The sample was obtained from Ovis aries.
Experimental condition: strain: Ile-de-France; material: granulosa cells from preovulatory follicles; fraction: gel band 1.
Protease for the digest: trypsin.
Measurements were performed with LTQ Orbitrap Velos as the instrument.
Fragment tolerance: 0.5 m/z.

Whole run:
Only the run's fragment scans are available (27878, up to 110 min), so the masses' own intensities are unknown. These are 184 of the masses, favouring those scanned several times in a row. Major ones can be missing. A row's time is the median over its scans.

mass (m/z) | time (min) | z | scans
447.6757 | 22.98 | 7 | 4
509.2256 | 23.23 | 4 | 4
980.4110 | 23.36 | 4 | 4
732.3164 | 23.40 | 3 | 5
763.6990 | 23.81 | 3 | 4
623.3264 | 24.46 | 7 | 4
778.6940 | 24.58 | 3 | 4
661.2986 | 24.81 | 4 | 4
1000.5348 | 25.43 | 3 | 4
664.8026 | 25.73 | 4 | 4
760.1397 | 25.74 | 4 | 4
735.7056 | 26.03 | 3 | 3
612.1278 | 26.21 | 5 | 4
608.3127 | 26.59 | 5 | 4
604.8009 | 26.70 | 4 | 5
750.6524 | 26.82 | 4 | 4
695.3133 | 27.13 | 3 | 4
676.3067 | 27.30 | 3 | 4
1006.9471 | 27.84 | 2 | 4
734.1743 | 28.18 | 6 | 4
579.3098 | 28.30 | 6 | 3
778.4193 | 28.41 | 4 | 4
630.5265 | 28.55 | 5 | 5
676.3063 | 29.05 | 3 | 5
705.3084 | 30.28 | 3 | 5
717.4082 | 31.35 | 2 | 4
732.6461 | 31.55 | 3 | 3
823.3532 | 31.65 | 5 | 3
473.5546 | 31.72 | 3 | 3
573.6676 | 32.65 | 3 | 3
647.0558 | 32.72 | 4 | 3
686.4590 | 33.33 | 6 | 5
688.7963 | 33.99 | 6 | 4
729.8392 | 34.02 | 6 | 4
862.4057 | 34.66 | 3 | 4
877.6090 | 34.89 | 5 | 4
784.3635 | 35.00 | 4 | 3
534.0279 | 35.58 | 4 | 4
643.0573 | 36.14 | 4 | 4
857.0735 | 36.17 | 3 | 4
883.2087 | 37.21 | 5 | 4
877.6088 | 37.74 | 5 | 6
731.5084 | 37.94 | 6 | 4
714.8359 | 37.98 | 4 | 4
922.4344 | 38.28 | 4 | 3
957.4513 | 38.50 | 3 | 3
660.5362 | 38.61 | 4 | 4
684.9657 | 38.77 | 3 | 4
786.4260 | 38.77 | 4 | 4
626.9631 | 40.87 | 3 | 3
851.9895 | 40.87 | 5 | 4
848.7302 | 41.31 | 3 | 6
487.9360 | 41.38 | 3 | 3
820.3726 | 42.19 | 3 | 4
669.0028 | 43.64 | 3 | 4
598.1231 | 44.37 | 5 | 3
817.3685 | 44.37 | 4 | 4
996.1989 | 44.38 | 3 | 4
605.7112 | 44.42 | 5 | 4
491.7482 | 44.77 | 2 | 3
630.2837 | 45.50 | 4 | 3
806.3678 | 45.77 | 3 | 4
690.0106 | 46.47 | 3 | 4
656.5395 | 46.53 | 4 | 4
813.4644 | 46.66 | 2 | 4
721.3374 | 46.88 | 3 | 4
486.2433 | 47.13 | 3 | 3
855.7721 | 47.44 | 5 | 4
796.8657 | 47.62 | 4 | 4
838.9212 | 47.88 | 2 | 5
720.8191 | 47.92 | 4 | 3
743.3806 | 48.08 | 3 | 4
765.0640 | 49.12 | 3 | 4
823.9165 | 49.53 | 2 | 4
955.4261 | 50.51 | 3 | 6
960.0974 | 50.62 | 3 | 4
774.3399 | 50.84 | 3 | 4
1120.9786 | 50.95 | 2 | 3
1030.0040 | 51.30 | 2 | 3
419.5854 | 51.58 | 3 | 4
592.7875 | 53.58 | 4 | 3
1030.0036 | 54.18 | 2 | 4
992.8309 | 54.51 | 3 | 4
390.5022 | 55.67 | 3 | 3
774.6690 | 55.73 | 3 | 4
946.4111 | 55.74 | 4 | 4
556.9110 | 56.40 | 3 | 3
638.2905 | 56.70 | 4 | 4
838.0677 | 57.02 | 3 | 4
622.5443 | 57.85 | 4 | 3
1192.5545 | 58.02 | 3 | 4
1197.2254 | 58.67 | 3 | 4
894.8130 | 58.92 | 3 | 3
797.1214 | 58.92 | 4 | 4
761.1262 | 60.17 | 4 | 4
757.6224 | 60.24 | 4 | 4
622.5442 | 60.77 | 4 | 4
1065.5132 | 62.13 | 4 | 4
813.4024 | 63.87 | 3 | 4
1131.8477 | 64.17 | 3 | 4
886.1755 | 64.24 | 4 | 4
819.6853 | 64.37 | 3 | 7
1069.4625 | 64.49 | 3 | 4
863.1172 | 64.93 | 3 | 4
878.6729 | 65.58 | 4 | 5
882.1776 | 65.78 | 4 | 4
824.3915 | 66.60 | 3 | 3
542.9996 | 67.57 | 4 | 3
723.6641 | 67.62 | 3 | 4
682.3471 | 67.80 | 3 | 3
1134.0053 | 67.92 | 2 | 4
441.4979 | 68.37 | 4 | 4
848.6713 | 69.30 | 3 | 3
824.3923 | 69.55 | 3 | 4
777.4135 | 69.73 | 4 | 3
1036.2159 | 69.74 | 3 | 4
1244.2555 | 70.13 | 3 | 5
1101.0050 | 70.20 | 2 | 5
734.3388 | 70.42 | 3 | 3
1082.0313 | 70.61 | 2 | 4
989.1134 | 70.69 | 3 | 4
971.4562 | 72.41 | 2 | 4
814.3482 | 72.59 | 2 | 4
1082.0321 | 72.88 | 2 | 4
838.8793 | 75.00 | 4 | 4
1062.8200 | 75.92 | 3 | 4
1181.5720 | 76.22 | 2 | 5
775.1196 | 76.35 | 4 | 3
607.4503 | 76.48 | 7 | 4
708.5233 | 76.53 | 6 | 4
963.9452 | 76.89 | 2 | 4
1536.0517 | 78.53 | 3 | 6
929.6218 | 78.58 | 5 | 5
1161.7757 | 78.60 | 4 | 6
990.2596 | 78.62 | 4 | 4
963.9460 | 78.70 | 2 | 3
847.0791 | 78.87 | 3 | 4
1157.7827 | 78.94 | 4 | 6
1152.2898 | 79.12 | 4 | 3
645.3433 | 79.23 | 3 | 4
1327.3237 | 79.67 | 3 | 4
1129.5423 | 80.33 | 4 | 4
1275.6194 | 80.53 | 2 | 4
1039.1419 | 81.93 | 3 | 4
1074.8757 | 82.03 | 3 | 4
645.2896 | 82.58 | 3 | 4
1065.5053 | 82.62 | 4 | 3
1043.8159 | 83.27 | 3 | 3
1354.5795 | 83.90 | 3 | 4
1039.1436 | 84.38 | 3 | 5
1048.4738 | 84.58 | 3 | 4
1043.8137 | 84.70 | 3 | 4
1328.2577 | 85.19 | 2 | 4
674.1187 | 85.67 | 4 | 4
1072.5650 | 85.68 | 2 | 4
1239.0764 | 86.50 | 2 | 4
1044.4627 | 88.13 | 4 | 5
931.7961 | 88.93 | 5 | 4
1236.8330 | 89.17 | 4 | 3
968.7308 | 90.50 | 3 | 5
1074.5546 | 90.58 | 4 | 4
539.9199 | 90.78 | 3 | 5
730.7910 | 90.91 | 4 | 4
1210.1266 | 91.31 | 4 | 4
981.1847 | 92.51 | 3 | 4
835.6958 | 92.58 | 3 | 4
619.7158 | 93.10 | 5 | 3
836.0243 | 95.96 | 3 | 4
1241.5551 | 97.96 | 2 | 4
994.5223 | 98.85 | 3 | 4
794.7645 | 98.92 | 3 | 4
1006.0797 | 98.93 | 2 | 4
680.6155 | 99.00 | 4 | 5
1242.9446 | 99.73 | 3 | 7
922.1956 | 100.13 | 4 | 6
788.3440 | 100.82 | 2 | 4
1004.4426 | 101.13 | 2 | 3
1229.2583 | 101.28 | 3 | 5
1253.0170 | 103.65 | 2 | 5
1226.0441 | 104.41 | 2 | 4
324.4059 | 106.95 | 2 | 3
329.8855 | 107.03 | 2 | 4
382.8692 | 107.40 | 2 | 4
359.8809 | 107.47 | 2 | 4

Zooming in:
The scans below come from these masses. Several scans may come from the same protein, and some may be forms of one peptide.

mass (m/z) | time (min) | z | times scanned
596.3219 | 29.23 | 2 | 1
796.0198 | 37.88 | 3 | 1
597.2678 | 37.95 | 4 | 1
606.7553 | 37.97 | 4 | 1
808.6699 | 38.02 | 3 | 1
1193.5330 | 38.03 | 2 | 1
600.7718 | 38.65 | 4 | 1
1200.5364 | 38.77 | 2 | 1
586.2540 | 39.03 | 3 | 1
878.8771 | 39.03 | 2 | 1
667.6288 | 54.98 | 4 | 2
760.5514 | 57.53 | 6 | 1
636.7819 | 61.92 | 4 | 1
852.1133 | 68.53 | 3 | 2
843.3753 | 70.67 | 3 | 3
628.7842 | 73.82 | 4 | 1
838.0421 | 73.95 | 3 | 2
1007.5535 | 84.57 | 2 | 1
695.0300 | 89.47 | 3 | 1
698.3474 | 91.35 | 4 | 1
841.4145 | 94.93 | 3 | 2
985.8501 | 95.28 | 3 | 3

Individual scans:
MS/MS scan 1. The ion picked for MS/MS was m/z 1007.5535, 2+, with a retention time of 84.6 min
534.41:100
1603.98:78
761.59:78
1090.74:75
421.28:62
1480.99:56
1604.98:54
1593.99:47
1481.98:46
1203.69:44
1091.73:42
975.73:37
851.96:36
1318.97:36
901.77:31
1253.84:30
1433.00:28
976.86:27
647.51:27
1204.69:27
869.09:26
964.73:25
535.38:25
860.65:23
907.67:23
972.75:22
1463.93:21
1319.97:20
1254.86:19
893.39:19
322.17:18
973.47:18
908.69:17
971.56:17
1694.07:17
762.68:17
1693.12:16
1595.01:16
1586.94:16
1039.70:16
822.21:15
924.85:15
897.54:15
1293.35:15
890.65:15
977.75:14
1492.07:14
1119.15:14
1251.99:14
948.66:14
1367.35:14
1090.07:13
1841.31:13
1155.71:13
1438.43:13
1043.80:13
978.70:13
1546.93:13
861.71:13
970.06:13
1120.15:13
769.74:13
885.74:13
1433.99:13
Ion assignments: {"534.41": "y4", "1603.98": "y14", "761.59": "y6", "1090.74": "y9", "421.28": "y3", "1480.99": "b14", "1604.98": "y14 isotope", "1593.99": "b15", "1481.98": "b14 isotope", "1203.69": "y10", "1091.73": "y9 isotope", "975.73": "y8", "851.96": "y15 2+", "1318.97": "y11", "901.77": "y16 2+", "1253.84": "b12", "1433.00": "y12", "976.86": "y8 isotope", "647.51": "y5", "1204.69": "y10 isotope", "535.38": "y4 isotope", "860.65": "y7", "907.67": "b9-NH3", "1463.93": "b14-NH3", "1319.97": "y11 isotope", "1254.86": "b12 isotope", "322.17": "y2", "1694.07": "b16 isotope", "762.68": "y6 isotope", "1693.12": "b16", "1595.01": "b15 isotope", "1586.94": "y14-NH3", "1039.70": "b10", "924.85": "b9", "1546.93": "y13", "861.71": "y7 isotope", "1433.99": "y12 isotope"}
Likeliest peptide: VIVVGNNDIDDVNIIVFR
Certainty: 0.99

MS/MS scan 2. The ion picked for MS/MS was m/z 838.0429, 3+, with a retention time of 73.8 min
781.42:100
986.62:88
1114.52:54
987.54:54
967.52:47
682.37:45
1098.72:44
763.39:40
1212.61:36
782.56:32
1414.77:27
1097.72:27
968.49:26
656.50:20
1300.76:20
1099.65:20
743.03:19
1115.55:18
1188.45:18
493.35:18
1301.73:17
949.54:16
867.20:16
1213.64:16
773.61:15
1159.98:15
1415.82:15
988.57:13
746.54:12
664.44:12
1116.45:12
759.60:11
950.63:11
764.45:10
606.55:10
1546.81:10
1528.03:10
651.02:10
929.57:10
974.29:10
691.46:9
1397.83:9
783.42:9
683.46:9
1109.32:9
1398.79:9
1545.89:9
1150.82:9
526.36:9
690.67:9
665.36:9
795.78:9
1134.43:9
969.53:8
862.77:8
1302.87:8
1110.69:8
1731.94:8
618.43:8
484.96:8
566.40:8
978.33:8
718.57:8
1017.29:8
Ion assignments: {"781.42": "b8", "986.62": "y8", "1114.52": "y9", "987.54": "y8 isotope", "967.52": "b9", "682.37": "b7", "1098.72": "b10", "763.39": "b8-H2O", "1212.61": "b11", "782.56": "b8 isotope", "1414.77": "y11", "968.49": "b9 isotope", "656.50": "y5", "1300.76": "y10", "1099.65": "b10 isotope", "1115.55": "y9 isotope", "1188.45": "y20 2+", "493.35": "y4", "1301.73": "y10 isotope", "949.54": "b9-H2O", "1213.64": "b11 isotope", "773.61": "y12 2+ or y19 3+", "1159.98": "y19 2+", "1415.82": "y11 isotope", "664.44": "b7-H2O", "950.63": "b9-H2O isotope", "764.45": "b8-H2O isotope", "1546.81": "y12 isotope", "651.02": "y10 2+", "929.57": "y7", "683.46": "b7 isotope", "1109.32": "y18 2+", "1545.89": "y12", "526.36": "b5", "1110.69": "b19-H2O 2+", "1731.94": "y13", "566.40": "b6-NH3"}
Likeliest peptide: HGTDDGVVWMNWQGSWYSMKK
Certainty: 0.99

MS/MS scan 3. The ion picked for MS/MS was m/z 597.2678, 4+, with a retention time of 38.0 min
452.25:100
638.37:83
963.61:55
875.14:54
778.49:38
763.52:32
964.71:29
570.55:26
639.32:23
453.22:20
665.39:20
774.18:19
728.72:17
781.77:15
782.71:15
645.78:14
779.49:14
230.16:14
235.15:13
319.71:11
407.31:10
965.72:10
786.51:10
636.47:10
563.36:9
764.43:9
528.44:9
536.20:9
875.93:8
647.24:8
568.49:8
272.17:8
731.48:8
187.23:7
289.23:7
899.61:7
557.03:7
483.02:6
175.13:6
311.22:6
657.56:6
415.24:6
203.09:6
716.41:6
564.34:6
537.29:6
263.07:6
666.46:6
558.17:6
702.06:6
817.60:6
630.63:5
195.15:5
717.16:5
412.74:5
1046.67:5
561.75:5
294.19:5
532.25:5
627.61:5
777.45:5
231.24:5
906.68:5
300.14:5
Ion assignments: {"452.25": "y3", "638.37": "y4", "875.14": "b16 2+", "639.32": "y4 isotope", "453.22": "y3 isotope", "728.72": "y18 3+", "781.77": "b15 2+", "645.78": "b17 3+", "319.71": "y4 2+", "272.17": "y2-NH3", "289.23": "y2", "415.24": "b4", "203.09": "b2", "412.74": "y5 2+", "300.14": "b3-H2O"}
Likeliest peptide: TTDPTKQC[+57.0215]SKEDGGGWWYNR
Certainty: 0.90

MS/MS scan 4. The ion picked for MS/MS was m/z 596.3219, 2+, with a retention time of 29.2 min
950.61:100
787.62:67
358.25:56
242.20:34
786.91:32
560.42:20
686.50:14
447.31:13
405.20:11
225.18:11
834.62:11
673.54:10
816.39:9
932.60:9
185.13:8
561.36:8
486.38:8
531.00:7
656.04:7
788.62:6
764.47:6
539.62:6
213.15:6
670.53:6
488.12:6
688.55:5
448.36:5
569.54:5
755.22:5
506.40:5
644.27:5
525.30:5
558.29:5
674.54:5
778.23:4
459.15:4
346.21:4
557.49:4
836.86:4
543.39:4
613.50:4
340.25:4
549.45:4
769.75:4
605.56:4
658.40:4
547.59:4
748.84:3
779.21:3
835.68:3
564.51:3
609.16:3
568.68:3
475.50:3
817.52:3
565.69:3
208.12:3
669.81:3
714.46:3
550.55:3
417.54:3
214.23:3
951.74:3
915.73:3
Ion assignments: {"950.61": "y9", "787.62": "y8", "358.25": "y4", "242.20": "b2", "686.50": "y7", "405.20": "b3", "225.18": "b2-NH3", "834.62": "b7", "816.39": "b7-H2O", "932.60": "y9-H2O", "486.38": "y5", "788.62": "y8 isotope", "688.55": "b6-H2O", "506.40": "b4", "340.25": "y4-H2O", "605.56": "b5", "835.68": "b7 isotope", "951.74": "y9 isotope"}
Likeliest peptide: IQYTVTQPGGK
Certainty: 0.99

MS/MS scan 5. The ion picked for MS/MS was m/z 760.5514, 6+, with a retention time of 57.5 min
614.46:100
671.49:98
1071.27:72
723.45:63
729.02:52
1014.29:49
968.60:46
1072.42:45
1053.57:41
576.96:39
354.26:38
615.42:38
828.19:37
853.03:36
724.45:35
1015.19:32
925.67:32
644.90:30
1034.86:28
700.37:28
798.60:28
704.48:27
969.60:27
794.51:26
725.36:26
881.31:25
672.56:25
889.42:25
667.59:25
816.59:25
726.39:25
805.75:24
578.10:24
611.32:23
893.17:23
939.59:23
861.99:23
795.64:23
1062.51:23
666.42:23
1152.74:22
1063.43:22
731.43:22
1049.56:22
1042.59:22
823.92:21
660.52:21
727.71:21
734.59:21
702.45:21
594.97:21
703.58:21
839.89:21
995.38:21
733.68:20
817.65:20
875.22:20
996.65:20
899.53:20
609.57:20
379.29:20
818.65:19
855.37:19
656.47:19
Ion assignments: no ion series assigned
Likeliest peptide: unknown

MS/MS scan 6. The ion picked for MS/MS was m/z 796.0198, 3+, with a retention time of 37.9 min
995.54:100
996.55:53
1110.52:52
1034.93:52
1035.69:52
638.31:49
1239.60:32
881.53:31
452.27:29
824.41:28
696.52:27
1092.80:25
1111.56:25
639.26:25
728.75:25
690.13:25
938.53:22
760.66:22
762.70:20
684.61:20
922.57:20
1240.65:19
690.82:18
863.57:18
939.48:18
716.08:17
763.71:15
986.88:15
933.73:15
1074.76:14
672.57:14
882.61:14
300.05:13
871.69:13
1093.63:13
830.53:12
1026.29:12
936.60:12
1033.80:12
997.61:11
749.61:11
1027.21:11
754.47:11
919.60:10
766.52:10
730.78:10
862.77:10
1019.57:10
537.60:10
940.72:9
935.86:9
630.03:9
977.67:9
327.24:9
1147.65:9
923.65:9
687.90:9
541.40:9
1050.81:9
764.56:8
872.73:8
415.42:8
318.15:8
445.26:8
Ion assignments: {"995.54": "y8", "996.55": "y8 isotope", "1110.52": "y9", "1034.93": "y17 2+", "638.31": "y4", "1239.60": "y10", "881.53": "y6", "452.27": "y3", "824.41": "y5", "696.52": "b12 2+", "1092.80": "y18 2+", "1111.56": "y9 isotope", "639.26": "y4 isotope", "938.53": "y7", "684.61": "y11 2+", "1240.65": "y10 isotope", "882.61": "y6 isotope", "754.47": "b7-H2O", "1019.57": "b9", "630.03": "b11-H2O 2+", "1147.65": "b10", "318.15": "b3"}
Likeliest peptide: TTDPTKQC[+57.0215]SKEDGGGWWYNR
Certainty: 0.99

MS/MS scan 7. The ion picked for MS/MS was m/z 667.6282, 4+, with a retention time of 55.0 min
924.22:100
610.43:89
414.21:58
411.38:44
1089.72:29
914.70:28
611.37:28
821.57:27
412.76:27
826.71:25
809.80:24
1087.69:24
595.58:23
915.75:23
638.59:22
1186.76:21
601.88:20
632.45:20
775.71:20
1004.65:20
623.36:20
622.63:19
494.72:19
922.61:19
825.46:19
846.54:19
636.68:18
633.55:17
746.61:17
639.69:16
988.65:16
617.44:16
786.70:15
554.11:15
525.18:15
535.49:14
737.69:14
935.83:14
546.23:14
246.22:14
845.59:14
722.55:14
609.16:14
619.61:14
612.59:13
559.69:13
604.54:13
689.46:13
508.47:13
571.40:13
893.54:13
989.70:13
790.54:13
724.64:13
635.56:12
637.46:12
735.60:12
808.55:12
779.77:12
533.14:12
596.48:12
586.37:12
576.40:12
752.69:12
Ion assignments: {"924.22": "b17 2+", "610.43": "y6", "414.21": "y4", "411.38": "y8 2+", "1089.72": "b10-H2O", "611.37": "y6 isotope", "821.57": "y8", "775.71": "b14 2+", "246.22": "y2", "845.59": "y16 2+", "724.64": "y7"}
Likeliest peptide: VLARPQNKAETLDIPLSPNPVPAAR
Certainty: 0.90

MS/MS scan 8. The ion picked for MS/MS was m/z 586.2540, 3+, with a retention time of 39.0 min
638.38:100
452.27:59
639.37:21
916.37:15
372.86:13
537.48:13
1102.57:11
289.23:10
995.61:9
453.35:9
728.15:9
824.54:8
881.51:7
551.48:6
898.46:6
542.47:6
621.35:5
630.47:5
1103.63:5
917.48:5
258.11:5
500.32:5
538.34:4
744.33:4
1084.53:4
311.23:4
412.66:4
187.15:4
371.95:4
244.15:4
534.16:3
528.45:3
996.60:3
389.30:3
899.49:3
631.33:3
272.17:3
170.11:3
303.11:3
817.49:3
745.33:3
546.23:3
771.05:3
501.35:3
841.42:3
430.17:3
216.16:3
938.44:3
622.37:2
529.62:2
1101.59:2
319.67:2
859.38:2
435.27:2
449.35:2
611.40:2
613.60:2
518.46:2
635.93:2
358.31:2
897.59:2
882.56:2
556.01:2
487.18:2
Compared with scan 6, this peptide measures about 629.30 Da lighter. Shared peaks include that scan's y3, y4, y5, y6, y7 and y8. Moved by the same mass: that scan's b10 to 518.46 (b4 here).
Ion assignments: {"638.38": "y4", "452.27": "y3", "639.37": "y4 isotope", "916.37": "b9-NH3", "372.86": "b6-H2O 2+", "1102.57": "b10-NH3", "289.23": "y2", "995.61": "y8", "453.35": "y3 isotope", "728.15": "y12 2+", "824.54": "y5", "881.51": "y6", "621.35": "y4-NH3", "1103.63": "b10-NH3 isotope", "917.48": "b9-NH3 isotope", "500.32": "b4-H2O", "744.33": "b6-H2O", "996.60": "y8 isotope", "272.17": "y2-NH3", "303.11": "b2", "938.44": "y7", "622.37": "y4-NH3 isotope", "859.38": "b8-NH3", "435.27": "y3-NH3", "518.46": "b4", "882.56": "y6 isotope"}
Likeliest peptide: QC[+71.0371]SKEDGGGWWYNR
Certainty: 0.75
Runners-up: something unlisted - 0.25

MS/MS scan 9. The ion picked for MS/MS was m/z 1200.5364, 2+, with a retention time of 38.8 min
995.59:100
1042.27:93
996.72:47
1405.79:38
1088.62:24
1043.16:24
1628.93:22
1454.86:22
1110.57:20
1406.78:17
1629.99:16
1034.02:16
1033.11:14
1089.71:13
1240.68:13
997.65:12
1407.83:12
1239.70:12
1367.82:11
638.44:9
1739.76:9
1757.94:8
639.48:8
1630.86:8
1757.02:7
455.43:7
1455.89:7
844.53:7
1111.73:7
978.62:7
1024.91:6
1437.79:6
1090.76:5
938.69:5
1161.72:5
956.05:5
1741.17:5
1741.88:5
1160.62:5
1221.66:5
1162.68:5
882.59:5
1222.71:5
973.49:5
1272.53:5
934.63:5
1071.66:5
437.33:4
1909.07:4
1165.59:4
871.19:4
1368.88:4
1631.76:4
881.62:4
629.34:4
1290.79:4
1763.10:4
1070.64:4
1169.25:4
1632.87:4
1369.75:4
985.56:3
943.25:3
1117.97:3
Relative to scan 6, this peptide measures about 14.02 Da heavier. Shared peaks include that scan's y4, y6, y7, y8, y9 and y10. Shifted by that mass, divided by the ion's charge: scan 6's b10 to 1161.72, y17 2+ to 1042.27.
Ion assignments: {"995.59": "y8", "1042.27": "y17 2+", "996.72": "y8 isotope", "1405.79": "b12", "1628.93": "y13", "1454.86": "y12", "1110.57": "y9", "1406.78": "b12 isotope", "1629.99": "y13 isotope", "1033.11": "y17-H2O 2+", "1239.70": "y10", "1367.82": "y11", "638.44": "y4", "1739.76": "y14-NH3", "1757.94": "y14 isotope", "1757.02": "y14", "1455.89": "y12 isotope", "1111.73": "y9 isotope", "978.62": "y8-NH3", "1437.79": "y12-NH3", "938.69": "y7", "1161.72": "b10", "1221.66": "y10-H2O", "1162.68": "b10 isotope", "1368.88": "y11 isotope", "881.62": "y6", "1290.79": "b11", "1763.10": "b16", "943.25": "y15 2+"}
Likeliest peptide: TTDPTKQC[+71.0371]SKEDGGGWWYNR
Certainty: 0.90

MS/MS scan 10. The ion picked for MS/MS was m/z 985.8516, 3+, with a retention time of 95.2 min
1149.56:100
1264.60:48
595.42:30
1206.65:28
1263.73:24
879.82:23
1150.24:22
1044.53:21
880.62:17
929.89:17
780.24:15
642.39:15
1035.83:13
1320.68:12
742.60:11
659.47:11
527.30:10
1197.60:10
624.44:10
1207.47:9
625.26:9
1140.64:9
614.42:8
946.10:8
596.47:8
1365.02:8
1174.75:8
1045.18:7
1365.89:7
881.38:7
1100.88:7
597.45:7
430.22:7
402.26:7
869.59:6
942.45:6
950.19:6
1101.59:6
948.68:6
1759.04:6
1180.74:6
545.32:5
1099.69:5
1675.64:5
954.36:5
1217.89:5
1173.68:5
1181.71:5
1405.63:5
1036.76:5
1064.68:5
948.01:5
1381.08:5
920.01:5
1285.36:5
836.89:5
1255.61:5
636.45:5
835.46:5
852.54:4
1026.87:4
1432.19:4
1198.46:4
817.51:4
Ion assignments: {"1149.56": "y20 2+", "595.42": "y5", "1206.65": "y21 2+", "1263.73": "y22 2+", "879.82": "y7", "1044.53": "y18 2+", "929.89": "y16 2+", "780.24": "y13 2+", "642.39": "b6-NH3", "1320.68": "y23 2+", "742.60": "y6", "659.47": "b6", "527.30": "b5-H2O", "1197.60": "b11", "596.47": "y5 isotope", "1100.88": "y19 2+", "430.22": "b4", "869.59": "b8", "1759.04": "y15", "1180.74": "b11-NH3", "545.32": "b5", "1173.68": "y9", "1181.71": "b11-NH3 isotope", "835.46": "b16 2+", "852.54": "b8-NH3", "1026.87": "y8", "1198.46": "b11 isotope"}
Likeliest peptide: SDNLDNPIQTVSLGQSLFFHFPPLLR
Certainty: 0.99

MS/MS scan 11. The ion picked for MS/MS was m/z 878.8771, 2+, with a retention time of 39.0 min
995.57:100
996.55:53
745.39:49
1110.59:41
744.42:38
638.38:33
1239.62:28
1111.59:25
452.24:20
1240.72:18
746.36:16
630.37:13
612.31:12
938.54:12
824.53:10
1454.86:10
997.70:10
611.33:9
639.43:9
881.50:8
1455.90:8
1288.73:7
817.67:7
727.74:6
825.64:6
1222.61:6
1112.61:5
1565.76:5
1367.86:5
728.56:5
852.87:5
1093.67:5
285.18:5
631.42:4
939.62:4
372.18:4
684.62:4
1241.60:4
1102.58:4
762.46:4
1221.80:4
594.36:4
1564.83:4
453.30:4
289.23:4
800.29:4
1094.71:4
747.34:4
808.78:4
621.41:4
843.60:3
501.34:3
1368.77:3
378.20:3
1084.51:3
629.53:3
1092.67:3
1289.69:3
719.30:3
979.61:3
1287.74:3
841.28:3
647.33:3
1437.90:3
Against scan 9, the neutral mass is about 643.32 Da lighter. Shared peaks include scan 9's y4, y6, y7, y8, y9, y10, y11 and y12. Shifted by that mass: that scan's b11 to 647.33 (b5 here), b12 to 762.46 (b6 here).
Ion assignments: {"995.57": "y8", "996.55": "y8 isotope", "745.39": "b6-NH3", "1110.59": "y9", "744.42": "b6-H2O", "638.38": "y4", "1239.62": "y10", "1111.59": "y9 isotope", "452.24": "y3", "1240.72": "y10 isotope", "746.36": "b6-NH3 isotope", "630.37": "b5-NH3", "938.54": "y7", "824.53": "y5", "1454.86": "y12", "611.33": "y10-H2O 2+", "639.43": "y4 isotope", "881.50": "y6", "1455.90": "y12 isotope", "1288.73": "b11-NH3", "825.64": "y5 isotope", "1222.61": "y10-NH3", "1565.76": "b13-NH3", "1367.86": "y11", "285.18": "b2-H2O", "631.42": "b5-NH3 isotope", "939.62": "y7 isotope", "372.18": "b3-H2O", "684.62": "y11 2+", "1102.58": "b10-NH3", "762.46": "b6", "1564.83": "b13-H2O", "453.30": "y3 isotope", "289.23": "y2", "621.41": "y4-NH3", "501.34": "b4-NH3", "1368.77": "y11 isotope", "1092.67": "y9-H2O", "1289.69": "b11-NH3 isotope", "1287.74": "b11-H2O", "647.33": "b5"}
Likeliest peptide: QC[+71.0371]SKEDGGGWWYNR
Certainty: 0.75
Runners-up: something unlisted - 0.25

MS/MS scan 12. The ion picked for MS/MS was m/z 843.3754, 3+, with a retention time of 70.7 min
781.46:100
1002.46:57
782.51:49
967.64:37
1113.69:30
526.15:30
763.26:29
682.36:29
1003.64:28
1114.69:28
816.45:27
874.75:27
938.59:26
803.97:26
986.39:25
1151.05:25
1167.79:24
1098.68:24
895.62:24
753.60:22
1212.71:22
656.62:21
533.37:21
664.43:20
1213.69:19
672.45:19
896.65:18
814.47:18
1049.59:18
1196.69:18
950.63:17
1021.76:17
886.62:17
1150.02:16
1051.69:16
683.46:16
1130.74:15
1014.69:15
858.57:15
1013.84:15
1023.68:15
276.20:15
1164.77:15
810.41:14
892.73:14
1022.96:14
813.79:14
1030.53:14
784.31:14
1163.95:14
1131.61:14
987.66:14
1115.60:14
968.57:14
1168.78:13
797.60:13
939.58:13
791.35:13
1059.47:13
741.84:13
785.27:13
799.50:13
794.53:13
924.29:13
Relative to scan 2, the neutral mass is about 16.00 Da heavier. Shared peaks include that scan's b5, b7, b9, b10 and b11. Moved by the same mass, divided by the ion's charge: scan 2's y5 to 672.45, y9 to 1130.74, y19 2+ to 1167.79.
Ion assignments: {"781.46": "b8 or y12 2+", "1002.46": "y8 or y16 2+", "967.64": "b9", "1113.69": "y9-NH3", "526.15": "b5", "682.36": "b7", "874.75": "y13 2+", "1167.79": "y19 2+", "1098.68": "b10", "1212.71": "b11", "664.43": "b7-H2O", "1213.69": "b11 isotope", "672.45": "y5", "683.46": "b7 isotope", "1130.74": "y9", "858.57": "y6", "968.57": "b9 isotope", "1059.47": "y17 2+", "924.29": "y14 2+"}
Likeliest peptide: HGTDDGVVWMNWQGSWYSM[+15.9949]KK
Certainty: 0.90
Runners-up: HGTDDGVVWM[+15.9949]NWQGSWYSMKK - 0.05
The peaks do not settle the modification site.

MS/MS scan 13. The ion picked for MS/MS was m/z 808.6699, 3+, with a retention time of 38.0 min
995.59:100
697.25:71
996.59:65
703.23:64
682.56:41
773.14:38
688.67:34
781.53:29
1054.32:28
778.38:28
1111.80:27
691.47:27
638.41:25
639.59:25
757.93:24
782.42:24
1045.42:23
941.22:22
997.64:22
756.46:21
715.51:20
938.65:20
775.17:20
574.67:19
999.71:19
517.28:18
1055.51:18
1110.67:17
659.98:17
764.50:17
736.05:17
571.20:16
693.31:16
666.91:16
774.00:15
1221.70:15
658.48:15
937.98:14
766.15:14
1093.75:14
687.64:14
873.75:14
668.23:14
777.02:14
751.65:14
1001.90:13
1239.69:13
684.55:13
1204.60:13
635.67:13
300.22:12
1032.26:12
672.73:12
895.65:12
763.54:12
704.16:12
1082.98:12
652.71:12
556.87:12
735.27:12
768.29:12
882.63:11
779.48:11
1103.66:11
Ion assignments: no ion series assigned
Likeliest peptide: not identified

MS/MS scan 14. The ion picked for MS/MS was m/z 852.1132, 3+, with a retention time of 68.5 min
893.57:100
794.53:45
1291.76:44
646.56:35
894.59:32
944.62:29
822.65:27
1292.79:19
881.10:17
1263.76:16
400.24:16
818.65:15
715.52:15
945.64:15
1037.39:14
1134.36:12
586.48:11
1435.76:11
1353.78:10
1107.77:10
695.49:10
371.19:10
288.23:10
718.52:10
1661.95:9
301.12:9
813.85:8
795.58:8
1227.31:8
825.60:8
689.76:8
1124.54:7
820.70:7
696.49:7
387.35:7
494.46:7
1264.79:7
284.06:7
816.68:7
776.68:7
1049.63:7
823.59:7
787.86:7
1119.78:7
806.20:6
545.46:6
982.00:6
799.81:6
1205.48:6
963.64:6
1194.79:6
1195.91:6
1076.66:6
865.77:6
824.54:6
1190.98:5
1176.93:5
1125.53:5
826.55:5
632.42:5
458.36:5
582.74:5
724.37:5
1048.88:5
Ion assignments: {"893.57": "b8", "794.53": "b7", "1291.76": "y11", "646.56": "y11 2+", "894.59": "b8 isotope", "944.62": "y8", "822.65": "y15-H2O 2+", "1292.79": "y11 isotope", "881.10": "y16 2+", "1263.76": "b12", "400.24": "b3", "715.52": "y6", "945.64": "y8 isotope", "1134.36": "b21 2+", "586.48": "y5", "1435.76": "y13", "1107.77": "y9", "695.49": "b6", "288.23": "y2", "718.52": "y13 2+", "1661.95": "y15", "301.12": "b2", "795.58": "b7 isotope", "825.60": "y7-H2O", "387.35": "y3", "1264.79": "b12 isotope", "1119.78": "b10", "806.20": "b15 2+", "1194.79": "y10", "1190.98": "b22 2+", "632.42": "b12 2+", "458.36": "y4", "724.37": "b14 2+"}
Likeliest peptide: YHVPVVVVPEGSPSYTQEQAVLR
Certainty: 0.99

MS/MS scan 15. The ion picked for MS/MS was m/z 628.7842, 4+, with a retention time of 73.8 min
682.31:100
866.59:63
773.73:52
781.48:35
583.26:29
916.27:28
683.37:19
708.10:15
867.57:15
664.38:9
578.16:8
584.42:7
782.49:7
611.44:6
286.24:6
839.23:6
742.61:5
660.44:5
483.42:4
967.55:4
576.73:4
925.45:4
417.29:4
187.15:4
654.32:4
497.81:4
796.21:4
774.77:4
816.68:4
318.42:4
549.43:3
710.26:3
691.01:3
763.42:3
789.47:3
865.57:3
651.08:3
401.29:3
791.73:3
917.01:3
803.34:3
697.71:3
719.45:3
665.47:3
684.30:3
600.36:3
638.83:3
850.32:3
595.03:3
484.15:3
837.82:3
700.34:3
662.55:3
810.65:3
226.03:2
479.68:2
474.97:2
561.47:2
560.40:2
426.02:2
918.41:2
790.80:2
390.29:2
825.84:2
The same neutral mass as scan 2, in a different charge state and at about the same time. The peaks in common include that scan's b7, b8 and b9.
Ion assignments: {"682.31": "b7", "866.59": "y13 2+", "773.73": "y12 2+ or y19 3+", "781.48": "b8", "583.26": "b6", "916.27": "y14 2+", "683.37": "b7 isotope", "708.10": "y11 2+", "664.38": "b7-H2O", "584.42": "b6 isotope", "782.49": "b8 isotope", "967.55": "b9", "665.47": "b7-H2O isotope"}
Likeliest peptide: HGTDDGVVWMNWQGSWYSMKK
Certainty: 0.90

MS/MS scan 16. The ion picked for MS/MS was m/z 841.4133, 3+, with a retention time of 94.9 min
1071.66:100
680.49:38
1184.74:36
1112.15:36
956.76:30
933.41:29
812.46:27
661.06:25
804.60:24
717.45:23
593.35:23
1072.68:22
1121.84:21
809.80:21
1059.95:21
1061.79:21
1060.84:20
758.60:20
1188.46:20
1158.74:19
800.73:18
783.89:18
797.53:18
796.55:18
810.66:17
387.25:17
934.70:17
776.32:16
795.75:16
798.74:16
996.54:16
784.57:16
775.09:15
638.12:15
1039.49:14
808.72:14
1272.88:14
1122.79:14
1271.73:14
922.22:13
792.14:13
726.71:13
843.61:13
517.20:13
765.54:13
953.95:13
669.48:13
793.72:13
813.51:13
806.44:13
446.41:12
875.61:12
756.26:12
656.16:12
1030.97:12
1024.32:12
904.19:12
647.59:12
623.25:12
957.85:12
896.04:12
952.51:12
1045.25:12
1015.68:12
Ion assignments: {"1071.66": "y8", "680.49": "y5", "1184.74": "y9", "956.76": "y7 or b19-H2O 2+", "661.06": "b14-H2O 2+", "717.45": "b15-H2O 2+", "593.35": "y4", "1072.68": "y8 isotope", "783.89": "b16 2+", "775.09": "b16-H2O 2+", "922.22": "b18 2+", "726.71": "b15 2+", "843.61": "y6", "446.41": "y3", "952.51": "a10"}
Likeliest peptide: ATGATQQDANASSLLDIYSFWLK with a sodium ion in place of a proton (+21.982 Da) (unlocalised)
Certainty: 0.90

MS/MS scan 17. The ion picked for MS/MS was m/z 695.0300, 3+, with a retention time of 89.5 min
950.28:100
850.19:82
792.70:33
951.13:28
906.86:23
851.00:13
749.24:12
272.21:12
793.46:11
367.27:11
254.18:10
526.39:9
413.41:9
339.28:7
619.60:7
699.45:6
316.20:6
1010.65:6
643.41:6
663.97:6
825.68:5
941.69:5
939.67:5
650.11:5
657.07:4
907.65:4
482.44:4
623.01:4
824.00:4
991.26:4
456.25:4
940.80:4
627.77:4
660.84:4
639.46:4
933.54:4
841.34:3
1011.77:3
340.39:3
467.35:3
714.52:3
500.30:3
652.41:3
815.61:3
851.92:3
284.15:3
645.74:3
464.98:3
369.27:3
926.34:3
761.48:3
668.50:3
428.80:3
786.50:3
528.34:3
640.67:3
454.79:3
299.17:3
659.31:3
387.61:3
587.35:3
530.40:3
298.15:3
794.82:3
Ion assignments: {"950.28": "y16 2+", "850.19": "y14 2+", "792.70": "y13 2+", "906.86": "y15 2+", "749.24": "y12 2+", "272.21": "b3", "367.27": "b4-H2O", "254.18": "b3-H2O", "526.39": "y4", "413.41": "y3", "619.60": "y10 2+", "699.45": "y11 2+", "1010.65": "y8", "825.68": "y6", "939.67": "y7", "940.80": "y7 isotope", "639.46": "y5", "1011.77": "y8 isotope", "500.30": "b5", "668.50": "b7-H2O", "587.35": "b6"}
Likeliest peptide: ALSLDSVC[+57.0215]NIANWIITHR
Certainty: 0.99

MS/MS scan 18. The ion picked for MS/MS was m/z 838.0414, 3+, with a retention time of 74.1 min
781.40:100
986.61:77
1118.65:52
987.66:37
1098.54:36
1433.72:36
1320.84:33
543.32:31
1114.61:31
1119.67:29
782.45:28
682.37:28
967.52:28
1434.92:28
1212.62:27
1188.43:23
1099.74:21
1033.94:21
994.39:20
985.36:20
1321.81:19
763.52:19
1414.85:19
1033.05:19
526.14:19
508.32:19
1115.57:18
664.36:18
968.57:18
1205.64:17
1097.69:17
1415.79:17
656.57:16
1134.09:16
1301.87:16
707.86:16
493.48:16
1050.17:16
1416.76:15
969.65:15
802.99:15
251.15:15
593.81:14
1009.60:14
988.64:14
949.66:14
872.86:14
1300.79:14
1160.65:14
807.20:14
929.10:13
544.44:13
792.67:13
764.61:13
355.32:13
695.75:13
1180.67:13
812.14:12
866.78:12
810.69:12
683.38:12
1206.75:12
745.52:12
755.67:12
The same precursor as scan 2 and at about the same time. Shared peaks include scan 2's b11, y4, y5, y8, y9, y10, y11 and y20 2+.
Ion assignments: {"781.40": "b8", "986.61": "y8", "987.66": "y8 isotope", "1098.54": "b10", "1114.61": "y9", "782.45": "b8 isotope", "682.37": "b7", "967.52": "b9", "1212.62": "b11", "1188.43": "y20 2+", "994.39": "y16 2+", "1414.85": "y11", "526.14": "b5", "508.32": "b5-H2O", "1115.57": "y9 isotope", "664.36": "b7-H2O", "1415.79": "y11 isotope", "656.57": "y5", "707.86": "y11 2+", "493.48": "y4", "1300.79": "y10", "929.10": "b16 2+", "792.67": "b14 2+ or y20 3+", "866.78": "y13 2+", "683.38": "b7 isotope"}
Likeliest peptide: HGTDDGVVWMNWQGSWYSMKK
Certainty: 0.99

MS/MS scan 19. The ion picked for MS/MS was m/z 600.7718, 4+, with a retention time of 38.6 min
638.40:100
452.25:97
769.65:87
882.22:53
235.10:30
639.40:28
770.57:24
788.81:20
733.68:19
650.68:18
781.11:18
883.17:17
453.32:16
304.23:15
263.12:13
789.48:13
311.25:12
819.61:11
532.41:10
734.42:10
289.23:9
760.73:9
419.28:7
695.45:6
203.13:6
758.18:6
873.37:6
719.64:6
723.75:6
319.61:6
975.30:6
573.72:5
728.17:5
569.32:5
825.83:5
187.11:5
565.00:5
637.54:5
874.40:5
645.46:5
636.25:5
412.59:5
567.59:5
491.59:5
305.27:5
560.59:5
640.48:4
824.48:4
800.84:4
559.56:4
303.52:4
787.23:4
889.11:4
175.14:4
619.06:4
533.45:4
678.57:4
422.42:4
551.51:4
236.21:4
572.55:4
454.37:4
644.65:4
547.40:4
Ion assignments: no ion series assigned
Likeliest peptide: no reliable match

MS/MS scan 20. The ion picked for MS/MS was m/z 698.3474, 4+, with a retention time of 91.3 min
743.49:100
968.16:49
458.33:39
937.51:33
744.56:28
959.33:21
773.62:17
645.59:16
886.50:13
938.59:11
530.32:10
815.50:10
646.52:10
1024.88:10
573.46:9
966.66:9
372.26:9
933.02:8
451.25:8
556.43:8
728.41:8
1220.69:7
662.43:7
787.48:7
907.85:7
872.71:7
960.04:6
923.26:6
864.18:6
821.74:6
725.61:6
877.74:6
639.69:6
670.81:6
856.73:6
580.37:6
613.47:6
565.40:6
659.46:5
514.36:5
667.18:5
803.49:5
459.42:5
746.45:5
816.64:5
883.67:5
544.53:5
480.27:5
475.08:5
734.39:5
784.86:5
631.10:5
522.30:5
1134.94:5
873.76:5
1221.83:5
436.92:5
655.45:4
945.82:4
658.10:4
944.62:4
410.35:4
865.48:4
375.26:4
Ion assignments: {"743.49": "y6", "968.16": "b17 2+", "744.56": "y6 isotope", "959.33": "b17-H2O 2+ or b17-NH3 2+", "886.50": "b16 2+", "1024.88": "b18 2+", "966.66": "y17 2+", "372.26": "y6 2+", "728.41": "b6-H2O", "746.45": "b6"}
Likeliest peptide: QINQFDLSGNVITSSEYLPTLWVK, carrying a calcium ion in place of two protons (+37.947 Da) at an undetermined site
Certainty: 0.40
Runners-up: something unlisted - 0.60

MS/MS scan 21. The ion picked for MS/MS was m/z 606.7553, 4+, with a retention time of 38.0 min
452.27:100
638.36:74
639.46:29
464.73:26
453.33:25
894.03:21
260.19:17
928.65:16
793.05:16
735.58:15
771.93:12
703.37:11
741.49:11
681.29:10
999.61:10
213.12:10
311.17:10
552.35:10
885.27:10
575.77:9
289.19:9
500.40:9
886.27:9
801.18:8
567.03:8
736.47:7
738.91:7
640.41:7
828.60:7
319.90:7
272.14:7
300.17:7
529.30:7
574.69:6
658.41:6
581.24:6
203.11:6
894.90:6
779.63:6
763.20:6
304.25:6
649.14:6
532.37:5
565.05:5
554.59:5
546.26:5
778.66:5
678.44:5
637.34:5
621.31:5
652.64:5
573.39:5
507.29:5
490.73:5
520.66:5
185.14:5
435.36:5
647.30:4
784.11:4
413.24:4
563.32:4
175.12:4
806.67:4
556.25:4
Ion assignments: no ion series assigned
Likeliest peptide: no confident match

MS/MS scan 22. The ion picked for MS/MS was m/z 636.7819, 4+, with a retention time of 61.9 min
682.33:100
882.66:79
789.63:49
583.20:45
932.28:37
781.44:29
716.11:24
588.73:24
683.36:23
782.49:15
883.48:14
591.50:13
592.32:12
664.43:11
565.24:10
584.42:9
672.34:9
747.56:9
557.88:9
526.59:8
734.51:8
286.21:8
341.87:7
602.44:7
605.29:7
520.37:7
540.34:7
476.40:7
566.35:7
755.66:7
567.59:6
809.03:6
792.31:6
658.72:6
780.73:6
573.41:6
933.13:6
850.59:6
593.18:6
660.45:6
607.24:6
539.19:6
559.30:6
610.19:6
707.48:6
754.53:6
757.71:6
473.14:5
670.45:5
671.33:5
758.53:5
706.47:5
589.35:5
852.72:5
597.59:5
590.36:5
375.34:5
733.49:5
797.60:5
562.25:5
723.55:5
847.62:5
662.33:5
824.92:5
Relative to scan 12, this peptide measures about 15.99 Da heavier. Shared peaks include scan 12's b7 and y5. Moved by the same mass, divided by the ion's charge: scan 12's y13 2+ to 882.66, y14 2+ to 932.28.
Ion assignments: {"682.33": "b7", "882.66": "y13 2+", "789.63": "y12 2+", "583.20": "b6", "932.28": "y14 2+", "781.44": "b8", "716.11": "y11 2+", "588.73": "y13 3+", "683.36": "b7 isotope", "782.49": "b8 isotope", "565.24": "b6-H2O", "672.34": "y5", "557.88": "b10 2+", "526.59": "y12 3+"}
Likeliest peptide: HGTDDGVVWM[+15.9949]NWQGSWYSM[+15.9949]KK
Certainty: 0.99

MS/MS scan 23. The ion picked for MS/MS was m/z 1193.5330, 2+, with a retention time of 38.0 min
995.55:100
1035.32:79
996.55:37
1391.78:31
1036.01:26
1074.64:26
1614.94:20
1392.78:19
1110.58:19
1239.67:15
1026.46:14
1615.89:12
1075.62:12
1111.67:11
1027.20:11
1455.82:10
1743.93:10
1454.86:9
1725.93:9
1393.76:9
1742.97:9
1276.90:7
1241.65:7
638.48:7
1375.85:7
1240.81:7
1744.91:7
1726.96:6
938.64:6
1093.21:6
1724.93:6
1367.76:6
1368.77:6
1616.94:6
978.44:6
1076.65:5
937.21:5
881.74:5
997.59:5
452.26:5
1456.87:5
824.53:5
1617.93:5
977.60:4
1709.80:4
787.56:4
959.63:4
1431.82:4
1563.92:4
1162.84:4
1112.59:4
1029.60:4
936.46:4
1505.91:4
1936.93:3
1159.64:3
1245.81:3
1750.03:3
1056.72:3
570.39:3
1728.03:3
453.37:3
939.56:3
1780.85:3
The same neutral mass as scan 6, at another charge and at about the same time. Shared peaks include that scan's y4, y5, y6, y7, y8, y9, y10 and y17 2+.
Ion assignments: {"995.55": "y8", "1035.32": "y17 2+", "996.55": "y8 isotope", "1391.78": "b12", "1614.94": "y13", "1392.78": "b12 isotope", "1110.58": "y9", "1239.67": "y10", "1026.46": "y17-H2O 2+", "1615.89": "y13 isotope", "1111.67": "y9 isotope", "1455.82": "y12 isotope", "1743.93": "y14 isotope", "1454.86": "y12", "1725.93": "y14-NH3", "1742.97": "y14", "1276.90": "b11", "638.48": "y4", "1240.81": "y10 isotope", "1726.96": "y14-NH3 isotope", "938.64": "y7", "1724.93": "y14-H2O", "1367.76": "y11", "1368.77": "y11 isotope", "881.74": "y6", "452.26": "y3", "824.53": "y5", "1431.82": "b13-NH3", "1505.91": "b14", "939.56": "y7 isotope"}
Likeliest peptide: TTDPTKQC[+57.0215]SKEDGGGWWYNR
Certainty: 0.99

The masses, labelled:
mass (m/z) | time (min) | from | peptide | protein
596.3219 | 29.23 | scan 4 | IQYTVTQPGGK | Uncharacterized protein (A0AC11D4E2)
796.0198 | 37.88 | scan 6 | TTDPTKQC[+57.0215]SKEDGGGWWYNR | Fibrinogen beta chain (A0A836CUX2)
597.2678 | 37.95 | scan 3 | TTDPTKQC[+57.0215]SKEDGGGWWYNR | Fibrinogen beta chain (A0A836CUX2)
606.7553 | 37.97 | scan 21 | not assigned | -
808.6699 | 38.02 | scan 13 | not assigned | -
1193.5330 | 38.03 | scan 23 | TTDPTKQC[+57.0215]SKEDGGGWWYNR | Fibrinogen beta chain (A0A836CUX2)
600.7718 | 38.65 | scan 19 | not assigned | -
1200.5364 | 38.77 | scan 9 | TTDPTKQC[+71.0371]SKEDGGGWWYNR | Fibrinogen beta chain (A0A836CUX2)
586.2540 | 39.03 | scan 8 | QC[+71.0371]SKEDGGGWWYNR (uncertain) | Fibrinogen beta chain (A0A836CUX2), if the peptide is right
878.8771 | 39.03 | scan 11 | QC[+71.0371]SKEDGGGWWYNR (uncertain) | Fibrinogen beta chain (A0A836CUX2), if the peptide is right
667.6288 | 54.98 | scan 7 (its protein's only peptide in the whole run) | VLARPQNKAETLDIPLSPNPVPAAR | PVR (rests on one peptide)
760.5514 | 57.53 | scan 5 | not assigned | -
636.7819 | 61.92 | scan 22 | HGTDDGVVWM[+15.9949]NWQGSWYSM[+15.9949]KK | Fibrinogen beta chain (A0A836CUX2)
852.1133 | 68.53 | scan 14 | YHVPVVVVPEGSPSYTQEQAVLR | RPN2
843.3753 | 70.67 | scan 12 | HGTDDGVVWMNWQGSWYSM[+15.9949]KK (site uncertain) | Fibrinogen beta chain (A0A836CUX2)
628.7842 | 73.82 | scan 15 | HGTDDGVVWMNWQGSWYSMKK | Fibrinogen beta chain (A0A836CUX2)
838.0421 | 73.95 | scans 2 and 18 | HGTDDGVVWMNWQGSWYSMKK | Fibrinogen beta chain (A0A836CUX2)
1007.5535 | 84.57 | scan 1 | VIVVGNNDIDDVNIIVFR | Uncharacterized protein (A0AC11D4E2)
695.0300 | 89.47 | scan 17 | ALSLDSVC[+57.0215]NIANWIITHR | Complement C3-like (A0A836A854)
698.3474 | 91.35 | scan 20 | QINQFDLSGNVITSSEYLPTLWVK and a calcium ion in place of two protons (+37.947 Da), position not fixed by the fragments (only a guess) | Uncharacterized protein (A0AC11D4E2), if the peptide is right
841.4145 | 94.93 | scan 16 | ATGATQQDANASSLLDIYSFWLK plus a sodium ion in place of a proton (+21.982 Da), site not determined | NOLC1
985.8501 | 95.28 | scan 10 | SDNLDNPIQTVSLGQSLFFHFPPLLR | Uncharacterized protein (A0AC11D4E2)

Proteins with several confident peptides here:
- Scans 1, 4 and 10: 3 peptides of Uncharacterized protein (LOC101111247, A0AC11D4E2). These scans cover residues 160-170, 1035-1052 and 1080-1105 of its 1222 residues. Scan 20 may belong here too.
- Scans 2, 3, 6, 9, 12, 15, 18, 22 and 23: 2 peptides of Fibrinogen beta chain (JEQ12_007054, A0A836CUX2). These scans cover residues 420-439 and 462-482 of its 494 residues. Scans 8 and 11 may belong here too.